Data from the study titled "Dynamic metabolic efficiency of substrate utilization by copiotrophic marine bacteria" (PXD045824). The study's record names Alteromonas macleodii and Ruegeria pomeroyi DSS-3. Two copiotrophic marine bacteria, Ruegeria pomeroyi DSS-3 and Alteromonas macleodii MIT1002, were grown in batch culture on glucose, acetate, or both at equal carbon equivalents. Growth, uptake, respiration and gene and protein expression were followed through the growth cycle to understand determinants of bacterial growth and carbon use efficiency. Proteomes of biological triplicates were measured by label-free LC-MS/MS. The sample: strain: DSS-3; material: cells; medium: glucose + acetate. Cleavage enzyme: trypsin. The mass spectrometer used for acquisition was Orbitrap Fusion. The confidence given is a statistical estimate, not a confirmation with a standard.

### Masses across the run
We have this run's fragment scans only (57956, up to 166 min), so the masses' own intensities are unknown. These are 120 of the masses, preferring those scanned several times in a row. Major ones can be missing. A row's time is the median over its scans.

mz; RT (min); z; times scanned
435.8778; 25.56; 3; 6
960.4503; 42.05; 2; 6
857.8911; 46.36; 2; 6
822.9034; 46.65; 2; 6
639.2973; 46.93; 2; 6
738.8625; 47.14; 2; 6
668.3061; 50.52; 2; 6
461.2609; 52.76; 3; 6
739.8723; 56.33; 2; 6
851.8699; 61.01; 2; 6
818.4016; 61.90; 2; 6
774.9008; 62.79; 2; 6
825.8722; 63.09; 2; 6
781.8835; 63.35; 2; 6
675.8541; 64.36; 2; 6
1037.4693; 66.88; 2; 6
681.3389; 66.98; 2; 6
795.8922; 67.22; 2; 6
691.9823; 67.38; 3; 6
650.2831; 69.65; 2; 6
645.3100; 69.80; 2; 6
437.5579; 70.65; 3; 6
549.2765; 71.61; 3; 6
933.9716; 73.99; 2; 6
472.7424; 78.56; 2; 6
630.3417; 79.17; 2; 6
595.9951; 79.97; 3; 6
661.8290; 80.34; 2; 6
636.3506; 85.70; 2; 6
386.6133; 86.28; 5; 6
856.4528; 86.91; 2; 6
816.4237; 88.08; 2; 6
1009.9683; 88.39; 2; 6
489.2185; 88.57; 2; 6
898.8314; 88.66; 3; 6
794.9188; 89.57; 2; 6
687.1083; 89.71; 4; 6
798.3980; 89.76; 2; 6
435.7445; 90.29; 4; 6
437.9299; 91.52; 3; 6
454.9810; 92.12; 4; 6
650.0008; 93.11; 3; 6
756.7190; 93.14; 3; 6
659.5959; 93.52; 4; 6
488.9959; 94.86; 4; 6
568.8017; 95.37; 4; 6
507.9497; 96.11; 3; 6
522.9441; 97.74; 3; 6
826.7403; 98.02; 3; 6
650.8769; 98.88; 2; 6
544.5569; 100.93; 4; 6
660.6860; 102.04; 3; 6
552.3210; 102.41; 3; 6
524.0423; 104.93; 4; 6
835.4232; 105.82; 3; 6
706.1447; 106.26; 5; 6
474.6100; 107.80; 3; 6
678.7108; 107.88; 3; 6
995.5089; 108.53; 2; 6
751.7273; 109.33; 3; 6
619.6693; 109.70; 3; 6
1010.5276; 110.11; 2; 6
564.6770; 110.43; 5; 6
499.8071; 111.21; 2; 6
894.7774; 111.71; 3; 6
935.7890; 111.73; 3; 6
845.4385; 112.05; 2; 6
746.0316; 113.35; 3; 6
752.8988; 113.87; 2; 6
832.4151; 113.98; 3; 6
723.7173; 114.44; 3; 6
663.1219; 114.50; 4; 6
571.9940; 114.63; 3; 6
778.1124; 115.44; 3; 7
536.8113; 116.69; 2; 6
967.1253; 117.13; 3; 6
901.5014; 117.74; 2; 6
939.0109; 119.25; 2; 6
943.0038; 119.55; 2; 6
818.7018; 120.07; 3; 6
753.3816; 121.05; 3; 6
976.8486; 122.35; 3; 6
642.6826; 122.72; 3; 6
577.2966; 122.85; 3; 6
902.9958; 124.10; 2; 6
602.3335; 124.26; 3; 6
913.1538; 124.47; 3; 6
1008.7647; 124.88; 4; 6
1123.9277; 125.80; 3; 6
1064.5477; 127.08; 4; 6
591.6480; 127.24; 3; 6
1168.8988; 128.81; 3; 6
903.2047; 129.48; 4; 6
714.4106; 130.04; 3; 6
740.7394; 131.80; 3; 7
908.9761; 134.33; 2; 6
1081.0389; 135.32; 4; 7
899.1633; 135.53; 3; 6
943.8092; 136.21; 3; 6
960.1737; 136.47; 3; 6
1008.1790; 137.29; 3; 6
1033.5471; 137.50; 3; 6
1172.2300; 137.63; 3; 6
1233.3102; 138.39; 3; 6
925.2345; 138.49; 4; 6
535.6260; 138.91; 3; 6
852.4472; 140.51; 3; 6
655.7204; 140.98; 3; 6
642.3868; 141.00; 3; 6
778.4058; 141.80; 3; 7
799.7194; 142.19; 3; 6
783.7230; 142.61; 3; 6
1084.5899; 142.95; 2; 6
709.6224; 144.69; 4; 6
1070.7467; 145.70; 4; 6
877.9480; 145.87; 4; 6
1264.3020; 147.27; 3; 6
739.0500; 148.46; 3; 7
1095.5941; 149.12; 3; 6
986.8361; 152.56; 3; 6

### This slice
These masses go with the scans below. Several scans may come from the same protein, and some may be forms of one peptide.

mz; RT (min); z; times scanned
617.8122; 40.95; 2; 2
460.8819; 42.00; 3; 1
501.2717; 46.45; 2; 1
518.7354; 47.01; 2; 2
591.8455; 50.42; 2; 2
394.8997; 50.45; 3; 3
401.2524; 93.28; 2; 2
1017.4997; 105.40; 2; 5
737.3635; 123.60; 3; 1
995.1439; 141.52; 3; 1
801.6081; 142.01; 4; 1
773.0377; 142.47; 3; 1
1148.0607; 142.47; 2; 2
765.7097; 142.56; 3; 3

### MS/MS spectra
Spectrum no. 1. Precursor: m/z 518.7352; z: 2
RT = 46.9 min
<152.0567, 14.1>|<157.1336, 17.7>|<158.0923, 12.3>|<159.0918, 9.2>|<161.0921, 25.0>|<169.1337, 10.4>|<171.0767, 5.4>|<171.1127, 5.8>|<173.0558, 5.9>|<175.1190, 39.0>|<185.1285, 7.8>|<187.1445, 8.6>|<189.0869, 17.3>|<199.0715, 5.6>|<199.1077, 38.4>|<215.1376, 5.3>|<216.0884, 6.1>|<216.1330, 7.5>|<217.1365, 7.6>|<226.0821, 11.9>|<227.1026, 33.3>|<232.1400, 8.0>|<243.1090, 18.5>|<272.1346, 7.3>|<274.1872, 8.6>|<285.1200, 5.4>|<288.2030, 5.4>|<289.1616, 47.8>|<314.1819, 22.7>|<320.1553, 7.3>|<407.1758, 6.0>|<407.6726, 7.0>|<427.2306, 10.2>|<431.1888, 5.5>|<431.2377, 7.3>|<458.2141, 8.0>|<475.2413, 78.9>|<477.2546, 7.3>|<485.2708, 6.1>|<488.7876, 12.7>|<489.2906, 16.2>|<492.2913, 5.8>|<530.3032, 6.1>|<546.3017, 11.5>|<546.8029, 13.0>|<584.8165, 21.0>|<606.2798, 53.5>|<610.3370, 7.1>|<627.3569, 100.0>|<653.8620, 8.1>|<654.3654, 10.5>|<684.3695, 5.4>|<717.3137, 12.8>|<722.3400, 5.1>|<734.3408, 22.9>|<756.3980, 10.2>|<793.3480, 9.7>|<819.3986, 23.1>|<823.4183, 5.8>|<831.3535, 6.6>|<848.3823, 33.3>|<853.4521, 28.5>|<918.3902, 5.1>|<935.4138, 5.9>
Top hit: TSNQMWGGR
P(correct): 99%
Protein: Argininosuccinate lyase (argH, Q5LXC0)
Annotated peaks: y1-NH3 at 158.0923 | immonium W at 159.0918 | a2 at 161.0921 | b2-H2O at 171.0767 | y1 at 175.1190 | b2 at 189.0869 | y2 at 232.1400 | NQ internal at 243.1090 | y3-NH3 at 272.1346 | b3-H2O at 285.1200 | y3 at 289.1616 | b4 at 431.1888 | y4-NH3 at 458.2141 | y4 at 475.2413 | y5 at 606.2798 | y6-NH3 at 717.3137 | y6 at 734.3408 | y7-NH3 at 831.3535 | y7 at 848.3823 | y8-NH3 at 918.3902 | y8 at 935.4138
Apparently also in the isolation window: ALPEPVQQR, 2+, precursor 519.29. Ions: b2 at 185.1285 | y3 at 431.2377 | y4 at 530.3032 | y5 at 627.3569 | y6 at 756.3980 | y7 at 853.4521

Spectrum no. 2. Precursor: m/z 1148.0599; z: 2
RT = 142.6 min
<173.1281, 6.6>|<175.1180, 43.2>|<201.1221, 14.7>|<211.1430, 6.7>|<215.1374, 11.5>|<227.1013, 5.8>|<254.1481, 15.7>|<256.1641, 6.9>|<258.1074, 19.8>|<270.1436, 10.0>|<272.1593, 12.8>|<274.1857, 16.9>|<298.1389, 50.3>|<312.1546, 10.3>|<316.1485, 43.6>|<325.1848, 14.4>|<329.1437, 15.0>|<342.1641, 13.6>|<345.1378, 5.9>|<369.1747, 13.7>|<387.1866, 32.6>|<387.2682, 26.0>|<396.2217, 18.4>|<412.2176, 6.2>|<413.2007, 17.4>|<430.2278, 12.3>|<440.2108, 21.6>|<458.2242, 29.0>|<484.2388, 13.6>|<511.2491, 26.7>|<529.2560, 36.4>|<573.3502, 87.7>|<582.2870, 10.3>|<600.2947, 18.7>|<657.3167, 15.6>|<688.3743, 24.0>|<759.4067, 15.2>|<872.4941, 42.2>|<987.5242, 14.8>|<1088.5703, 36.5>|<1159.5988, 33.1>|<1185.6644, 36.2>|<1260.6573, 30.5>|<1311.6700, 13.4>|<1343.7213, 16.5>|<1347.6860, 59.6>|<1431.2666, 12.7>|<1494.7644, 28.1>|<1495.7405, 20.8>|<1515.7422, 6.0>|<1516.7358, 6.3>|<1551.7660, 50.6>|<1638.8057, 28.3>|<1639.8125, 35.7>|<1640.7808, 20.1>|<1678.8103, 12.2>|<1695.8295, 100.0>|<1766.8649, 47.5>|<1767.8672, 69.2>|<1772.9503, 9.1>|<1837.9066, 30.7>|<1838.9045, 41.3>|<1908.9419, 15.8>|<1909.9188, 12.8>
Top hit: DSLAAAAGSGFSTATDLADWLVR
P(correct): 90%
Protein: Argininosuccinate lyase (argH, Q5LXC0)
Annotated peaks: SL-CO internal at 173.1281 | y1 at 175.1180 | SL internal at 201.1221 | SLA-H2O internal at 254.1481 | LAA internal at 256.1641 | SLA internal at 272.1593 | y2 at 274.1857 | b3-H2O at 298.1389 | b3 at 316.1485 | b4-H2O at 369.1747 | b4 at 387.1866 | y3 at 387.2682 | a5 at 430.2278 | b5-H2O at 440.2108 | b5 at 458.2242 | b6-H2O at 511.2491 | b6 at 529.2560 | y4 at 573.3502 | b7-H2O at 582.2870 | b7 at 600.2947 | b8 at 657.3167 | y5 at 688.3743 | y6 at 759.4067 | y7 at 872.4941 | y8 at 987.5242 | y9 at 1088.5703 | y10 at 1159.5988 | y11 at 1260.6573 | y12 at 1347.6860 | y13 at 1494.7644 | y14 at 1551.7660 | y15 at 1638.8057 | y15 iso1 at 1639.8125 | y16-NH3 at 1678.8103 | y16 at 1695.8295 | y17 at 1766.8649 | y17 iso1 at 1767.8672 | y18 at 1837.9066 | y18 iso1 at 1838.9045 | y19 at 1908.9419

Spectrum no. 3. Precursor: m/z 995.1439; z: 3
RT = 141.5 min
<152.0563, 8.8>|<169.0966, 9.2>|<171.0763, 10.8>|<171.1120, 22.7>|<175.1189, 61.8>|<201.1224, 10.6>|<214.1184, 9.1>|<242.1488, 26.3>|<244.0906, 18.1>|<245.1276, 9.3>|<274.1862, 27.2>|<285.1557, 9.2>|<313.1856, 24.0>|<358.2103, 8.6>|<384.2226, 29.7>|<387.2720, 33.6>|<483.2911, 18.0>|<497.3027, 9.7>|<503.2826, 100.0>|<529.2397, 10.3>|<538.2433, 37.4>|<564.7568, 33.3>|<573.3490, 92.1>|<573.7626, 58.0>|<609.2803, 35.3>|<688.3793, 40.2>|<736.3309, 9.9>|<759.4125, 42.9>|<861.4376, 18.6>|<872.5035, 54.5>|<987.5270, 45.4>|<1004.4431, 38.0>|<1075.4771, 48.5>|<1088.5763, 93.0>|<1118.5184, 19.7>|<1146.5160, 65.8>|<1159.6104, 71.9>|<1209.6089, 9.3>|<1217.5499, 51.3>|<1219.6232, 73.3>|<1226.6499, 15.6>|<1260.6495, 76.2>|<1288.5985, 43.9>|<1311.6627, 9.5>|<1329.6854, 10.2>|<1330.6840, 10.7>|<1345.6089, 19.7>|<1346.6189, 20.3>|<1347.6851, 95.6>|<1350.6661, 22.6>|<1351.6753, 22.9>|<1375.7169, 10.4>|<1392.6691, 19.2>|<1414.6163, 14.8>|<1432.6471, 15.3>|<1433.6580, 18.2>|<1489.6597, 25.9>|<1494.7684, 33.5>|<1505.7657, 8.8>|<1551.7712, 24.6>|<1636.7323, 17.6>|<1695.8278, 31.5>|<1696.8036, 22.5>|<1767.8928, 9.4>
Relative to scan 2, the neutral mass is about 688.30 Da heavier. Recurring here: that scan's y8, y9, y10, y11, y12, y13, y14 and y16. Moved by the same mass: that scan's b3 to 1004.4431 (b9 here), b4 to 1075.4771 (b10 here), b5 to 1146.5160 (b11 here), b6 to 1217.5499 (b12 here), b7 to 1288.5985 (b13 here).
Top hit: DMTANRDSLAAAAGSGFSTATDLADWLVR
P(correct): 99%
Protein: Argininosuccinate lyase (argH, Q5LXC0)
Annotated peaks: y1 at 175.1189 | SL internal at 201.1224 | AAA internal at 214.1184 | y2 at 274.1862 | AAAA internal at 285.1557 | y3 at 387.2720 | b10-H2O^2 at 529.2397 | b10^2 at 538.2433 | b11-H2O^2 at 564.7568 | y4 at 573.3490 | b11^2 at 573.7626 | b12^2 at 609.2803 | y5 at 688.3793 | b16-H2O^2 at 736.3309 | y6 at 759.4125 | y7 at 872.5035 | y8 at 987.5270 | b9 at 1004.4431 | b10 at 1075.4771 | y9 at 1088.5763 | a11 at 1118.5184 | b11 at 1146.5160 | y10 at 1159.6104 | b12 at 1217.5499 | y11 at 1260.6495 | b13 at 1288.5985 | y12-H2O at 1329.6854 | y12-H2O iso1 at 1330.6840 | b14 at 1345.6089 | b27-H2O^2 at 1346.6189 | y12 at 1347.6851 | b15-H2O at 1414.6163 | b15 at 1432.6471 | b15 iso1 at 1433.6580 | b16 at 1489.6597 | y13 at 1494.7684 | y14 at 1551.7712 | b17 at 1636.7323 | y16 at 1695.8278

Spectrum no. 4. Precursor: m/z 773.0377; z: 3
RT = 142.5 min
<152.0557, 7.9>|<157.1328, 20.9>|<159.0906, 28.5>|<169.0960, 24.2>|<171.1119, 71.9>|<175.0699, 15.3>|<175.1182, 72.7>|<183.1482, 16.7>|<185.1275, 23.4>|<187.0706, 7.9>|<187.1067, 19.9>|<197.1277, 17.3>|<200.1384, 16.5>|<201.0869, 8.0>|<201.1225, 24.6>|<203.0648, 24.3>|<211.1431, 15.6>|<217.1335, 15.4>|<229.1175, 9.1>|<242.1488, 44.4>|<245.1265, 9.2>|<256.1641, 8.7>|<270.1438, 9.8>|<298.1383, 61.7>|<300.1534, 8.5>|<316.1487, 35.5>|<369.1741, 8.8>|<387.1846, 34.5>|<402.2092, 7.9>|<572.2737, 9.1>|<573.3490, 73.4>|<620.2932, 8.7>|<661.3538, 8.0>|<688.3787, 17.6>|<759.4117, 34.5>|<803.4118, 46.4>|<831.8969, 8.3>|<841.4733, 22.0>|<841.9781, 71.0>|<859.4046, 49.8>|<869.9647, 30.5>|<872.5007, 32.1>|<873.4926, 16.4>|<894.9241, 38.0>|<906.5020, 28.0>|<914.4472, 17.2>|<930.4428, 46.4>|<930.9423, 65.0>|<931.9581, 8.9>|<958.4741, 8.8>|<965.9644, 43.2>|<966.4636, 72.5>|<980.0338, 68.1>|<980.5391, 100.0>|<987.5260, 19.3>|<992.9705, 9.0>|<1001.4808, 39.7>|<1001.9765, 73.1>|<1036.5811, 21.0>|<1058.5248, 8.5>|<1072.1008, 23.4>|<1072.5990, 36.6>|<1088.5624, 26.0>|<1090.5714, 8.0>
Top hit: no peptide assigned

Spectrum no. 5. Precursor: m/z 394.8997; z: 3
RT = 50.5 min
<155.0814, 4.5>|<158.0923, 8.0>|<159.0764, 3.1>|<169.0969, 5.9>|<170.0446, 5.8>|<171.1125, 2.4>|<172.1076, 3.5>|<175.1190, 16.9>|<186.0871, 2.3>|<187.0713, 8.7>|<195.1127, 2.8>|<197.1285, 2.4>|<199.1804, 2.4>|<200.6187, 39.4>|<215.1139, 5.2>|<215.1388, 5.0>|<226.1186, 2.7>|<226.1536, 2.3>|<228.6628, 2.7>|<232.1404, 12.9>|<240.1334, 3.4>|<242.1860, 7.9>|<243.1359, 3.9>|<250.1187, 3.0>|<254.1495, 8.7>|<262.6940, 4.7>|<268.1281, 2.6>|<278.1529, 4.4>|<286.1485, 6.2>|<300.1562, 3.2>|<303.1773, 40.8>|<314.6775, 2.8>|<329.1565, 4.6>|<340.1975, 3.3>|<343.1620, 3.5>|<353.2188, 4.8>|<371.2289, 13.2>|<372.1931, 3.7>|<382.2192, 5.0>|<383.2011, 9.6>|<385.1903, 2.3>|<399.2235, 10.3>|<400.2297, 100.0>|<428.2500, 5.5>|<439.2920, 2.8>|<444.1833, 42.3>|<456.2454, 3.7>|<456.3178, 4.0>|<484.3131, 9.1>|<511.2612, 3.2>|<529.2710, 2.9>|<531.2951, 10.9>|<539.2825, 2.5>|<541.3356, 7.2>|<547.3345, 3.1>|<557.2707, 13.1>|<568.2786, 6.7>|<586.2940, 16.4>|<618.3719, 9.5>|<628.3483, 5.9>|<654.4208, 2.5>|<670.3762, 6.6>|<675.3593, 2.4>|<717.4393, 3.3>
Top hit: LKEIIGEPAGR
P(correct): 99%
Protein: Argininosuccinate lyase (argH, Q5LXC0)
Annotated peaks: y1-NH3 at 158.0923 | GE-CO internal at 159.0764 | PA internal at 169.0969 | IG internal at 171.1125 | y1 at 175.1190 | GE internal at 187.0713 | y4^2 at 200.6187 | y2-NH3 at 215.1139 | EI-CO internal at 215.1388 | PAG internal at 226.1186 | y2 at 232.1404 | b2 at 242.1860 | EI internal at 243.1359 | y3-NH3 at 286.1485 | IGE internal at 300.1562 | y3 at 303.1773 | b3-H2O at 353.2188 | b3 at 371.2289 | y4-H2O at 382.2192 | y4-NH3 at 383.2011 | y4 at 400.2297 | a4 at 456.3178 | b4 at 484.3131 | y5-H2O at 511.2612 | y5 at 529.2710 | y6-H2O at 568.2786 | y6 at 586.2940 | b6 at 654.4208
Apparently also in the isolation window: RGDDLPPGVMK, 3+, precursor 395.54. Ions: y2 at 278.1529 | b3 at 329.1565 | b4 at 444.1833 | y5 at 531.2951 | b5 at 557.2707 | y6 at 628.3483

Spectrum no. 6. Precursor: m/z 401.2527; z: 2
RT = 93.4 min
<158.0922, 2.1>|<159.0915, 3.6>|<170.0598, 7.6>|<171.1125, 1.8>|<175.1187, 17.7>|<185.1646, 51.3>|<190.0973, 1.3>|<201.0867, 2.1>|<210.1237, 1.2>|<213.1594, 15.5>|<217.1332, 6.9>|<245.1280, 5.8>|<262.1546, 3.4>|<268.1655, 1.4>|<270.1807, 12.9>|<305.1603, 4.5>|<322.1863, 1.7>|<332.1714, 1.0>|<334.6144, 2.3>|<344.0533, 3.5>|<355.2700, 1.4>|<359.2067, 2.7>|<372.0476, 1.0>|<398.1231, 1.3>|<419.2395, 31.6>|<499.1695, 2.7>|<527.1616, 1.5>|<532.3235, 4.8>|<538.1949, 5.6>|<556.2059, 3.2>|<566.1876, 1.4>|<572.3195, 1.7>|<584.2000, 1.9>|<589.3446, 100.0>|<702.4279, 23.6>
Top hit: VLGLPFR
P(correct): 99%
Protein: Argininosuccinate lyase (argH, Q5LXC0)
Annotated peaks: y1-NH3 at 158.0922 | LG internal at 171.1125 | y1 at 175.1187 | a2 at 185.1646 | b2 at 213.1594 | PF-CO internal at 217.1332 | PF internal at 245.1280 | GLP internal at 268.1655 | b3 at 270.1807 | y2-NH3 at 305.1603 | y2 at 322.1863 | y3 at 419.2395 | y4 at 532.3235 | y5-NH3 at 572.3195 | y5 at 589.3446 | y6 at 702.4279

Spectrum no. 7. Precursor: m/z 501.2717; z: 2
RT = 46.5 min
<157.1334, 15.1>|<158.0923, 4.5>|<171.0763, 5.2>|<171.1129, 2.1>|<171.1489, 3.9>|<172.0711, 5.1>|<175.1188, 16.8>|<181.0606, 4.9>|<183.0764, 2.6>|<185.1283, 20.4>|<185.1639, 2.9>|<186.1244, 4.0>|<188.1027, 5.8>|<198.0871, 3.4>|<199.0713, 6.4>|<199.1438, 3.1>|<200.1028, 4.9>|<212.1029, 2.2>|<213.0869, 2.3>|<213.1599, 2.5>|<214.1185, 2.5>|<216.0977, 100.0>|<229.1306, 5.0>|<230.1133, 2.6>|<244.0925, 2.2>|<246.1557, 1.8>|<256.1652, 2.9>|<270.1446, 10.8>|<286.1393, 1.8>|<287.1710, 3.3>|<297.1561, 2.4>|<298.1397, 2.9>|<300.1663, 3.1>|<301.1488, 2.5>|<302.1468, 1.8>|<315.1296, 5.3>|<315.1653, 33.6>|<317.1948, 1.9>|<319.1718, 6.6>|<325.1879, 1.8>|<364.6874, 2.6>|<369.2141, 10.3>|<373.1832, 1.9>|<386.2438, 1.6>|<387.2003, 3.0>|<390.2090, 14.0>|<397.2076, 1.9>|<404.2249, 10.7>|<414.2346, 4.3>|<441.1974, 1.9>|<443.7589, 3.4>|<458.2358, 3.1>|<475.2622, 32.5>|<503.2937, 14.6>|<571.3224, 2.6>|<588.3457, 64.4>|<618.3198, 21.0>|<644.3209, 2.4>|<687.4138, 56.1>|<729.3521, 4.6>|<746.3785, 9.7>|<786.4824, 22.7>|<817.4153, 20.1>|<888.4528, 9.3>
Top hit: LAAQDIAGSR
P(correct): 99%
Protein: Argininosuccinate lyase (argH, Q5LXC0)
Annotated peaks: a2 at 157.1334 | y1-NH3 at 158.0923 | y1 at 175.1188 | b2 at 185.1283 | AGS-H2O internal at 198.0871 | AGS internal at 216.0977 | b3 at 256.1652 | y6-NH3^2 at 301.1488 | y3-NH3 at 302.1468 | AQD internal at 315.1296 | y3 at 319.1718 | y7-H2O^2 at 364.6874 | y4-NH3 at 373.1832 | y4 at 390.2090 | y5 at 503.2937 | y6 at 618.3198 | y7-NH3 at 729.3521 | y7 at 746.3785 | y8 at 817.4153 | y9 at 888.4528

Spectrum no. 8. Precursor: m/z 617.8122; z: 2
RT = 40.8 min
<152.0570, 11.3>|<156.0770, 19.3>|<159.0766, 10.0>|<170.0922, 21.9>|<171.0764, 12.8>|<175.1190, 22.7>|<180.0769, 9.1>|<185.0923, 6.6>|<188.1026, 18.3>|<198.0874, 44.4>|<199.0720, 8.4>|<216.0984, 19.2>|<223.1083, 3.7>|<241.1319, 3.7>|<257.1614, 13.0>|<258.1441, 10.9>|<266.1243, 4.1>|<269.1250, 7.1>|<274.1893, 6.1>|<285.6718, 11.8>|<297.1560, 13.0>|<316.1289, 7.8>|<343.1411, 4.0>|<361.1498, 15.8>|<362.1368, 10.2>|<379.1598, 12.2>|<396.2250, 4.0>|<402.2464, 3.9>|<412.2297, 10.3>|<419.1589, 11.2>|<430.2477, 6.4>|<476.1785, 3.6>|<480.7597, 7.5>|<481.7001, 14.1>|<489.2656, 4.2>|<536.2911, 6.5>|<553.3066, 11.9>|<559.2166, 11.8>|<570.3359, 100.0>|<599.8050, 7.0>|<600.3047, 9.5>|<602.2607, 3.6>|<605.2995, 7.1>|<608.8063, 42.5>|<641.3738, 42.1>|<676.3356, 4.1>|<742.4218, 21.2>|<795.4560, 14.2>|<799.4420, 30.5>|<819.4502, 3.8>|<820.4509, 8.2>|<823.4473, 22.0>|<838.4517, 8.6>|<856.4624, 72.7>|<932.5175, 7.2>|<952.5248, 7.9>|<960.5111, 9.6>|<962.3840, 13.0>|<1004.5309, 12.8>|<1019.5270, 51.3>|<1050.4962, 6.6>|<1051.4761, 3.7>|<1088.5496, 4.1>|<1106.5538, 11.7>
Top hit: QSYGGTAPAQVR
P(correct): 99%
Protein: Argininosuccinate lyase (argH, Q5LXC0)
Annotated peaks: GT internal at 159.0766 | y1 at 175.1190 | a2 at 188.1026 | b2-H2O at 198.0874 | b2-NH3 at 199.0720 | b2 at 216.0984 | y2-NH3 at 257.1614 | y2 at 274.1893 | PAQ internal at 297.1560 | b3-H2O at 361.1498 | b3-NH3 at 362.1368 | b3 at 379.1598 | PAQV internal at 396.2250 | y3 at 402.2464 | b4-NH3 at 419.1589 | b5-NH3 at 476.1785 | y5-NH3 at 553.3066 | y5 at 570.3359 | p-H2O^2 at 608.8063 | y6 at 641.3738 | y7 at 742.4218 | y8 at 799.4420 | y9-H2O at 838.4517 | y9 at 856.4624 | y10 at 1019.5270 | y11-H2O at 1088.5496 | y11 at 1106.5538

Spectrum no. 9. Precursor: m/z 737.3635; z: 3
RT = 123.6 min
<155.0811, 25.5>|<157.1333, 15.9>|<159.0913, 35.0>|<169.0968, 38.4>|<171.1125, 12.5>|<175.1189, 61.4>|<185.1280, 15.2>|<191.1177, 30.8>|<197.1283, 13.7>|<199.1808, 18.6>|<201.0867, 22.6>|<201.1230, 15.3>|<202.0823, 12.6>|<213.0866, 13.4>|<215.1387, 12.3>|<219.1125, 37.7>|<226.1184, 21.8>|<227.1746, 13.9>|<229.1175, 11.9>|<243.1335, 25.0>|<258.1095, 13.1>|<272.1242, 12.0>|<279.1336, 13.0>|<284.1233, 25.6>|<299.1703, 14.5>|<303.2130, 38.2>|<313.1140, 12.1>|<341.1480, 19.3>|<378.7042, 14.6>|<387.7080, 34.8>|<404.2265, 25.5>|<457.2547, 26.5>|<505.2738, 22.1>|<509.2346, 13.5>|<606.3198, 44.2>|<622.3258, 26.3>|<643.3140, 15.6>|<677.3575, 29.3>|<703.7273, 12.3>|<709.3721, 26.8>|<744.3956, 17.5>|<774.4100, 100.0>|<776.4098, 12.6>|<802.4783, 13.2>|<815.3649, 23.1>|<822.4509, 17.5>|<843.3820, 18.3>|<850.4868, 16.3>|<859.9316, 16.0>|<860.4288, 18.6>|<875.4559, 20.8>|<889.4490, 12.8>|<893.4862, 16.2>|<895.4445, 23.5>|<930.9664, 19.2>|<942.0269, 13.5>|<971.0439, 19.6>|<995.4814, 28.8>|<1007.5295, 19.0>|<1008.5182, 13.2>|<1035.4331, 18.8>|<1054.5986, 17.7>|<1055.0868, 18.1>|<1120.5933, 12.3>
Top hit: FAAGPDAIM[+15.9949]EAINASIGFDKR
P(correct): 90%
Protein: Argininosuccinate lyase (argH, Q5LXC0)
Annotated peaks: y1 at 175.1189 | a2 at 191.1177 | b2 at 219.1125 | AGP internal at 226.1184 | PDA internal at 284.1233 | AIN internal at 299.1703 | y2 at 303.2130 | AGPD internal at 341.1480 | y5 at 622.3258 | y7 at 822.4509 | y8-H2O at 875.4559 | y8 at 893.4862 | y9 at 1007.5295 | y10 at 1120.5933
Apparently also in the isolation window: SNQELEAAIEAAWDARDSITPATTGATR, 4+, precursor 737.11. Ions: b2 at 202.0823 | y4 at 404.2265 | y5 at 505.2738 | y6 at 606.3198 | y7 at 677.3575 | y8 at 774.4100 | b8 at 843.3820

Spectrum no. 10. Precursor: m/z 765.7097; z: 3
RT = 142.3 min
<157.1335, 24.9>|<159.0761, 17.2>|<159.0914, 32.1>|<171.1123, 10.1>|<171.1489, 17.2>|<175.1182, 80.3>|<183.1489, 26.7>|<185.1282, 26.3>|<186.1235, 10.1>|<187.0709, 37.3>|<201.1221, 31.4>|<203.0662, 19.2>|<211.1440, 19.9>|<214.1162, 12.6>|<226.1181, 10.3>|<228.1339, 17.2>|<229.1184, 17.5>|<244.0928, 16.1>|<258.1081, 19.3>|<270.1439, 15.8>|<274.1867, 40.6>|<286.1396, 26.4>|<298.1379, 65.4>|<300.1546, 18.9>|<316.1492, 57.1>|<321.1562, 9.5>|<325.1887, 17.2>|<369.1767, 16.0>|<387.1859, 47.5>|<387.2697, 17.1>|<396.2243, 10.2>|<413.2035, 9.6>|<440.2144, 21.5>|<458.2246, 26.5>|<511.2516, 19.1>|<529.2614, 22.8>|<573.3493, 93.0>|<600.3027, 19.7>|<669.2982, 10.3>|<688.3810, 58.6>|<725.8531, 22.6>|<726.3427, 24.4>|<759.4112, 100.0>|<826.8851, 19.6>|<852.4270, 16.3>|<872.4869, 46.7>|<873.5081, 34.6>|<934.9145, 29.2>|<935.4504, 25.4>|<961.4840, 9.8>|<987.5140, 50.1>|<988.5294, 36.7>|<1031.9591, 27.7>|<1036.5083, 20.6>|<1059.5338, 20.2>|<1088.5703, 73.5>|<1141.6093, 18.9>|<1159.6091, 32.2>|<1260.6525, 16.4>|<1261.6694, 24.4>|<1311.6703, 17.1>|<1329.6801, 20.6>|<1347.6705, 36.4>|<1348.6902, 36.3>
Same neutral mass as scan 2, in a different charge state and at about the same time. Recurring here: that scan's y5, y6, y7, y8, y9, y10, y11 and y12.
Top hit: DSLAAAAGSGFSTATDLADWLVR
P(correct): 99%
Protein: Argininosuccinate lyase (argH, Q5LXC0)
Annotated peaks: LA-CO internal at 157.1335 | AD-CO internal at 159.0761 | immonium W at 159.0914 | y1 at 175.1182 | LA internal at 185.1282 | AD internal at 187.0709 | SL internal at 201.1221 | b2 at 203.0662 | AAA internal at 214.1162 | DL internal at 229.1184 | y2 at 274.1867 | b3-H2O at 298.1379 | DLA internal at 300.1546 | b3 at 316.1492 | b4-H2O at 369.1767 | b4 at 387.1859 | y3 at 387.2697 | b5-H2O at 440.2144 | b5 at 458.2246 | b6-H2O at 511.2516 | b6 at 529.2614 | y4 at 573.3493 | b7 at 600.3027 | y5 at 688.3810 | b9-H2O at 726.3427 | y6 at 759.4112 | y7 at 872.4869 | y8 at 987.5140 | y9 at 1088.5703 | y10-H2O at 1141.6093 | y10 at 1159.6091 | y11 at 1260.6525 | y12-H2O at 1329.6801 | y12 at 1347.6705

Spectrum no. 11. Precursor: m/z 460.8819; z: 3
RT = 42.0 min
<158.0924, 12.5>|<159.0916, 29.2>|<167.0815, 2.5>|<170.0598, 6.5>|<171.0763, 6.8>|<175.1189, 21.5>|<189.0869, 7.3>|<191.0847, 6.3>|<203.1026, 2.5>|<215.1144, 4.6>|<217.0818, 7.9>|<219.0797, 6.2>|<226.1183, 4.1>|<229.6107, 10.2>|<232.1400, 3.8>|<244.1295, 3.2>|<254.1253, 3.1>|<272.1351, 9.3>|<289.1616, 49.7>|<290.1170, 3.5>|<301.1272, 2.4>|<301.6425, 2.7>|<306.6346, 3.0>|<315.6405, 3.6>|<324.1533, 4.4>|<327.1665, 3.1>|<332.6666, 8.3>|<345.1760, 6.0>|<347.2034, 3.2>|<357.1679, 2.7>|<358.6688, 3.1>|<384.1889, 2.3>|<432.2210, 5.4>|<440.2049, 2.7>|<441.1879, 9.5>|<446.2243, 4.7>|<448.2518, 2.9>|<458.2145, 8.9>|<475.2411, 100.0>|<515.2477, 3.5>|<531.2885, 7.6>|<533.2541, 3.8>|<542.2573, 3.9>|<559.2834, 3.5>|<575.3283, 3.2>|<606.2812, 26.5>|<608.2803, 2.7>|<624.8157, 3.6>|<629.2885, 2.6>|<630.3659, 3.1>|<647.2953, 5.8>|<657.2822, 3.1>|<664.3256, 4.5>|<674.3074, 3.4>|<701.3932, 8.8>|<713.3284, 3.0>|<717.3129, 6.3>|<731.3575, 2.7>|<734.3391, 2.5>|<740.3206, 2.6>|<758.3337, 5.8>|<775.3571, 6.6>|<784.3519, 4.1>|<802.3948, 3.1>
Against scan 1, the neutral mass is about 344.17 Da heavier. Shared peaks include scan 1's y1, y2, y3, y4, y5 and y6. Shifted by that mass: that scan's b2 to 533.2541 (b5 here), b4 to 775.3571 (b7 here).
Top hit: TDKTSNQMWGGR
P(correct): 99%
Protein: Argininosuccinate lyase (argH, Q5LXC0)
Annotated peaks: y1-NH3 at 158.0924 | immonium W at 159.0916 | y1 at 175.1189 | a2 at 189.0869 | y2-NH3 at 215.1144 | b2 at 217.0818 | y4-NH3^2 at 229.6107 | y2 at 232.1400 | DK internal at 244.1295 | y3-NH3 at 272.1351 | y3 at 289.1616 | WGG internal at 301.1272 | b6-NH3^2 at 315.6405 | b6^2 at 324.1533 | b3-H2O at 327.1665 | b3 at 345.1760 | b4 at 446.2243 | y4-NH3 at 458.2145 | y4 at 475.2411 | b5-H2O at 515.2477 | b5 at 533.2541 | y5 at 606.2812 | b6-H2O at 629.2885 | b6 at 647.2953 | y6-NH3 at 717.3129 | y6 at 734.3391 | b7-NH3 at 758.3337 | b7 at 775.3571

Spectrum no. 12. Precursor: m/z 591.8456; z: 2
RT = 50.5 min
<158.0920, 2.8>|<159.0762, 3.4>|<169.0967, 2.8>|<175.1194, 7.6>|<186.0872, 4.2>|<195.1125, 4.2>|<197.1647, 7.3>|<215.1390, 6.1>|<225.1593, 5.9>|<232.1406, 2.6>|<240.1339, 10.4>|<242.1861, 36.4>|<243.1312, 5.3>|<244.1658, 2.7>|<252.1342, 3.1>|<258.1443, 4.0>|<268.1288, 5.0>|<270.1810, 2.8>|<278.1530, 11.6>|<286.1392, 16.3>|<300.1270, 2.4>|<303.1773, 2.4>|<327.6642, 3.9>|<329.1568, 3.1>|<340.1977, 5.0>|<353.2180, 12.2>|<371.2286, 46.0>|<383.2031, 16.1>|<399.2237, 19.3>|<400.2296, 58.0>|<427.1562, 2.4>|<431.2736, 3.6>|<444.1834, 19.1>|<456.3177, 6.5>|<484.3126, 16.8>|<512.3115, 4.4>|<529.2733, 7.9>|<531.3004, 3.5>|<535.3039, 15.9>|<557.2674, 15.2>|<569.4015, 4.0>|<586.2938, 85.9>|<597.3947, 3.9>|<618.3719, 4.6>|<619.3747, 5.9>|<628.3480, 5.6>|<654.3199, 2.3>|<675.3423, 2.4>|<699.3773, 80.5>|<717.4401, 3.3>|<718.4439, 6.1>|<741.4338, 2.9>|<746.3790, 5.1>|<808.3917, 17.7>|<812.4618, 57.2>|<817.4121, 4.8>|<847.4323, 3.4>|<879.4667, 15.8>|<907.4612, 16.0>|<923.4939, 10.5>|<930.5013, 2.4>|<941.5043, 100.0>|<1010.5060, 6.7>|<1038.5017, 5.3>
The same neutral mass as scan 5, in a different charge state and at about the same time. Shared peaks include scan 5's b3, b4, y1, y2, y3, y4, y5 and y6.
Top hit: LKEIIGEPAGR
P(correct): 99%
Protein: Argininosuccinate lyase (argH, Q5LXC0)
Annotated peaks: y1-NH3 at 158.0920 | PA internal at 169.0967 | y1 at 175.1194 | b2-NH3 at 225.1593 | y2 at 232.1406 | KE-H2O internal at 240.1339 | b2 at 242.1861 | KE internal at 258.1443 | y3 at 303.1773 | b3-H2O at 353.2180 | b3 at 371.2286 | y4-NH3 at 383.2031 | y4 at 400.2296 | a4 at 456.3177 | b4 at 484.3126 | y5 at 529.2733 | y10^2 at 535.3039 | a5 at 569.4015 | y6 at 586.2938 | b5 at 597.3947 | y7 at 699.3773 | y8 at 812.4618 | y9-H2O at 923.4939 | y9 at 941.5043
Apparently also in the isolation window: RGDDLPPGVMK, 2+, precursor 592.81. Ions: y2 at 278.1530 | b3 at 329.1568 | b4 at 444.1834 | b5 at 557.2674 | y6 at 628.3480 | b6 at 654.3199 | y7 at 741.4338 | b8 at 808.3917 | b9 at 907.4612 | b10 at 1038.5017

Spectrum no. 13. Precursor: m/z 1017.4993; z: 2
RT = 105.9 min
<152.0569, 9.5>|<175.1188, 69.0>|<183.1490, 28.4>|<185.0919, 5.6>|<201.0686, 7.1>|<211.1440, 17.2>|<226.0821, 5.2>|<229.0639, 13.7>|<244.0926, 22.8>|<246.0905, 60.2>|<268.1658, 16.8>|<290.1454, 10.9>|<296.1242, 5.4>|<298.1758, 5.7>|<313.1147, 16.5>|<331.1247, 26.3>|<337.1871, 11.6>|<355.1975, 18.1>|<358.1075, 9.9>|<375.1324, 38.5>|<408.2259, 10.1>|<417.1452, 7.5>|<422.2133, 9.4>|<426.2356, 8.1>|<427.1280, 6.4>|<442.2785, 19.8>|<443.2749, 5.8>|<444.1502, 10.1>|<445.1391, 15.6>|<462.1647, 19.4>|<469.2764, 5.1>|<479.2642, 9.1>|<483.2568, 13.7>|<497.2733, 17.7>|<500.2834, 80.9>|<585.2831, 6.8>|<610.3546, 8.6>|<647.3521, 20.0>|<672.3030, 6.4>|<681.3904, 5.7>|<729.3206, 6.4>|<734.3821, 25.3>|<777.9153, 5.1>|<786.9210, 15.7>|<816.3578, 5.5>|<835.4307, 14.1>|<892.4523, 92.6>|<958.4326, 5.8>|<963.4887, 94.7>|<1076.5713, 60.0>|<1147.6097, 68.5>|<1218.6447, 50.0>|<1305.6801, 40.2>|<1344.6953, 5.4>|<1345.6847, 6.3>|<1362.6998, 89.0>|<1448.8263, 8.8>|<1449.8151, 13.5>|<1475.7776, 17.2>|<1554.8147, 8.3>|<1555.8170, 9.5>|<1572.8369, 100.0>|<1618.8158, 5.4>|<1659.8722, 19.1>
Top hit: MNESPLGSAALAGTSFPIDR
P(correct): 99%
Protein: Argininosuccinate lyase (argH, Q5LXC0)
Annotated peaks: y1 at 175.1188 | PL-CO internal at 183.1490 | SP internal at 185.0919 | PL internal at 211.1440 | NE-H2O internal at 226.0821 | b2-NH3 at 229.0639 | NE internal at 244.0926 | b2 at 246.0905 | PLG internal at 268.1658 | y2 at 290.1454 | SPL internal at 298.1758 | NES-H2O internal at 313.1147 | NES internal at 331.1247 | SPLG internal at 355.1975 | b3-NH3 at 358.1075 | b3 at 375.1324 | PLGSA internal at 426.2356 | b4-H2O at 444.1502 | b4-NH3 at 445.1391 | b4 at 462.1647 | y4-NH3 at 483.2568 | PLGSAA internal at 497.2733 | y4 at 500.2834 | y5 at 647.3521 | b6 at 672.3030 | b7 at 729.3206 | y6 at 734.3821 | y16-H2O^2 at 777.9153 | y16^2 at 786.9210 | b8 at 816.3578 | y7 at 835.4307 | y8 at 892.4523 | b10 at 958.4326 | y9 at 963.4887 | y10 at 1076.5713 | y11 at 1147.6097 | y12 at 1218.6447 | y13 at 1305.6801 | y14-H2O at 1344.6953 | y14-NH3 at 1345.6847 | y14 at 1362.6998 | y15 at 1475.7776 | y16-H2O at 1554.8147 | y16-NH3 at 1555.8170 | y16 at 1572.8369 | y17 at 1659.8722

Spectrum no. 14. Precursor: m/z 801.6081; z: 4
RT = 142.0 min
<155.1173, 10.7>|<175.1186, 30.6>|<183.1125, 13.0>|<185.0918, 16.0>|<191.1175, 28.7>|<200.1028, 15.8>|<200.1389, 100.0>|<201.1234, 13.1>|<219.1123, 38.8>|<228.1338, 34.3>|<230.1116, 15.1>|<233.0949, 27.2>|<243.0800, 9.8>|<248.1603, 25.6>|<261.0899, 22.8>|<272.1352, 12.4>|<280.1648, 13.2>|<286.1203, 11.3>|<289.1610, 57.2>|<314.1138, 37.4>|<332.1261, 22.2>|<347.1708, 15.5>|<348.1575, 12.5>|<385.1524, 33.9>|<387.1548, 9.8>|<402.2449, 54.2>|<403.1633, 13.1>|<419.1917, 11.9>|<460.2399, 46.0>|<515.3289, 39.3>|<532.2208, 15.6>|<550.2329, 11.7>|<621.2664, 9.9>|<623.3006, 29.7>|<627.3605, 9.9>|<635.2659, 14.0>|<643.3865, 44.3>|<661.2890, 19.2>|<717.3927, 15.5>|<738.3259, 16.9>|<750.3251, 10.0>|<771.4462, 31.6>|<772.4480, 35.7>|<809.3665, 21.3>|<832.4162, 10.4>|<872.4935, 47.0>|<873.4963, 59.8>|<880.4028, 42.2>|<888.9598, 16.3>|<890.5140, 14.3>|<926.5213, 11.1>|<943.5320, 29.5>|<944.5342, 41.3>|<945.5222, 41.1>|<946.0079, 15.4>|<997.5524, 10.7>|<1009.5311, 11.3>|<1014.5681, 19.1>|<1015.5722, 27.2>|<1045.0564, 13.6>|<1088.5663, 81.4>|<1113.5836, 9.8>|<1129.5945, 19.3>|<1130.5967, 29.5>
Top hit: no reliable match

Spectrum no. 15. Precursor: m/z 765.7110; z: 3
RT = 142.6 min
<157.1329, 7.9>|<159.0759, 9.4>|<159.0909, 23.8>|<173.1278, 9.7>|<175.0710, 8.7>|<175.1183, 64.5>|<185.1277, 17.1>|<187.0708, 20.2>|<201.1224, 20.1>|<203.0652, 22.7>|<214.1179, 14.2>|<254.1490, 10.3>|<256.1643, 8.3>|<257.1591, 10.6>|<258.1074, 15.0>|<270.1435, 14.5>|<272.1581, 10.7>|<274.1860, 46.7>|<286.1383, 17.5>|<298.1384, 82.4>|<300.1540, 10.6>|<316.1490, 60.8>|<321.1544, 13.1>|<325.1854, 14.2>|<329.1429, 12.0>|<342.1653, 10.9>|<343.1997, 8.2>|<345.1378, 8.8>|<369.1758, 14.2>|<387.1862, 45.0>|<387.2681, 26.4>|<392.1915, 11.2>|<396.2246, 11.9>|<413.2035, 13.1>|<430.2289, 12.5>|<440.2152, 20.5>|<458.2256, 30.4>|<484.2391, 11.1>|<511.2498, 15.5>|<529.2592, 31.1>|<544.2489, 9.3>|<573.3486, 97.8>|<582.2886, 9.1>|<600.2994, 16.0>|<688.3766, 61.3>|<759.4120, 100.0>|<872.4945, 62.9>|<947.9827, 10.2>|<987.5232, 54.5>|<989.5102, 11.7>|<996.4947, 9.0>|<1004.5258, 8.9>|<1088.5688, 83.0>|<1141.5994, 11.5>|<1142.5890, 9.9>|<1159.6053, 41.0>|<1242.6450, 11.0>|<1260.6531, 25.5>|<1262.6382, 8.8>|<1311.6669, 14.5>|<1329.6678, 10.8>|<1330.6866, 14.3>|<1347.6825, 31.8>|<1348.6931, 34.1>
The same precursor as scan 10 and at about the same time. The peaks in common include that scan's y5, y6, y7, y8, y9, y10, y11 and y12.
Top hit: DSLAAAAGSGFSTATDLADWLVR
P(correct): 99%
Protein: Argininosuccinate lyase (argH, Q5LXC0)
Annotated peaks: LA-CO internal at 157.1329 | AD-CO internal at 159.0759 | immonium W at 159.0909 | SL-CO internal at 173.1278 | a2 at 175.0710 | y1 at 175.1183 | LA internal at 185.1277 | AD internal at 187.0708 | SL internal at 201.1224 | b2 at 203.0652 | AAA internal at 214.1179 | SLA-H2O internal at 254.1490 | LAA internal at 256.1643 | y2-NH3 at 257.1591 | SLA internal at 272.1581 | y2 at 274.1860 | b3-H2O at 298.1384 | DLA internal at 300.1540 | b3 at 316.1490 | b4-H2O at 369.1758 | b4 at 387.1862 | y3 at 387.2681 | a5 at 430.2289 | b5-H2O at 440.2152 | b5 at 458.2256 | b6-H2O at 511.2498 | b6 at 529.2592 | y4 at 573.3486 | b7-H2O at 582.2886 | b7 at 600.2994 | y5 at 688.3766 | y6 at 759.4120 | y7 at 872.4945 | y8 at 987.5232 | y9 at 1088.5688 | y10-H2O at 1141.5994 | y10-NH3 at 1142.5890 | y10 at 1159.6053 | y11-H2O at 1242.6450 | y11 at 1260.6531 | y12-H2O at 1329.6678 | y12 at 1347.6825 | y12 iso1 at 1348.6931

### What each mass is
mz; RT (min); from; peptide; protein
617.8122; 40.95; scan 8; QSYGGTAPAQVR; argH
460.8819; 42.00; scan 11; TDKTSNQMWGGR; argH
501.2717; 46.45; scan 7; LAAQDIAGSR; argH
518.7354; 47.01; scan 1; TSNQMWGGR; argH
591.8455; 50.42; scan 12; LKEIIGEPAGR; argH
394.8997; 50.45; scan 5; LKEIIGEPAGR; argH
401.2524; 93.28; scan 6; VLGLPFR; argH
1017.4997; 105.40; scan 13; MNESPLGSAALAGTSFPIDR; argH
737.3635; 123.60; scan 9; FAAGPDAIM[+15.9949]EAINASIGFDKR; argH
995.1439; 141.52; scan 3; DMTANRDSLAAAAGSGFSTATDLADWLVR; argH
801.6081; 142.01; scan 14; unknown; -
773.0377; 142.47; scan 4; unknown; -
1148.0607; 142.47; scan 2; DSLAAAAGSGFSTATDLADWLVR; argH
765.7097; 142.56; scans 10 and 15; DSLAAAAGSGFSTATDLADWLVR; argH

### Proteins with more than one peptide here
- Scans 1, 2, 3, 5, 6, 7, 8, 9, 10, 11, 12, 13 and 15: 10 peptides of Argininosuccinate lyase (argH, Q5LXC0). These scans cover residues 2-44, 97-107, 195-214, 353-388 and 441-452 of its 463 residues.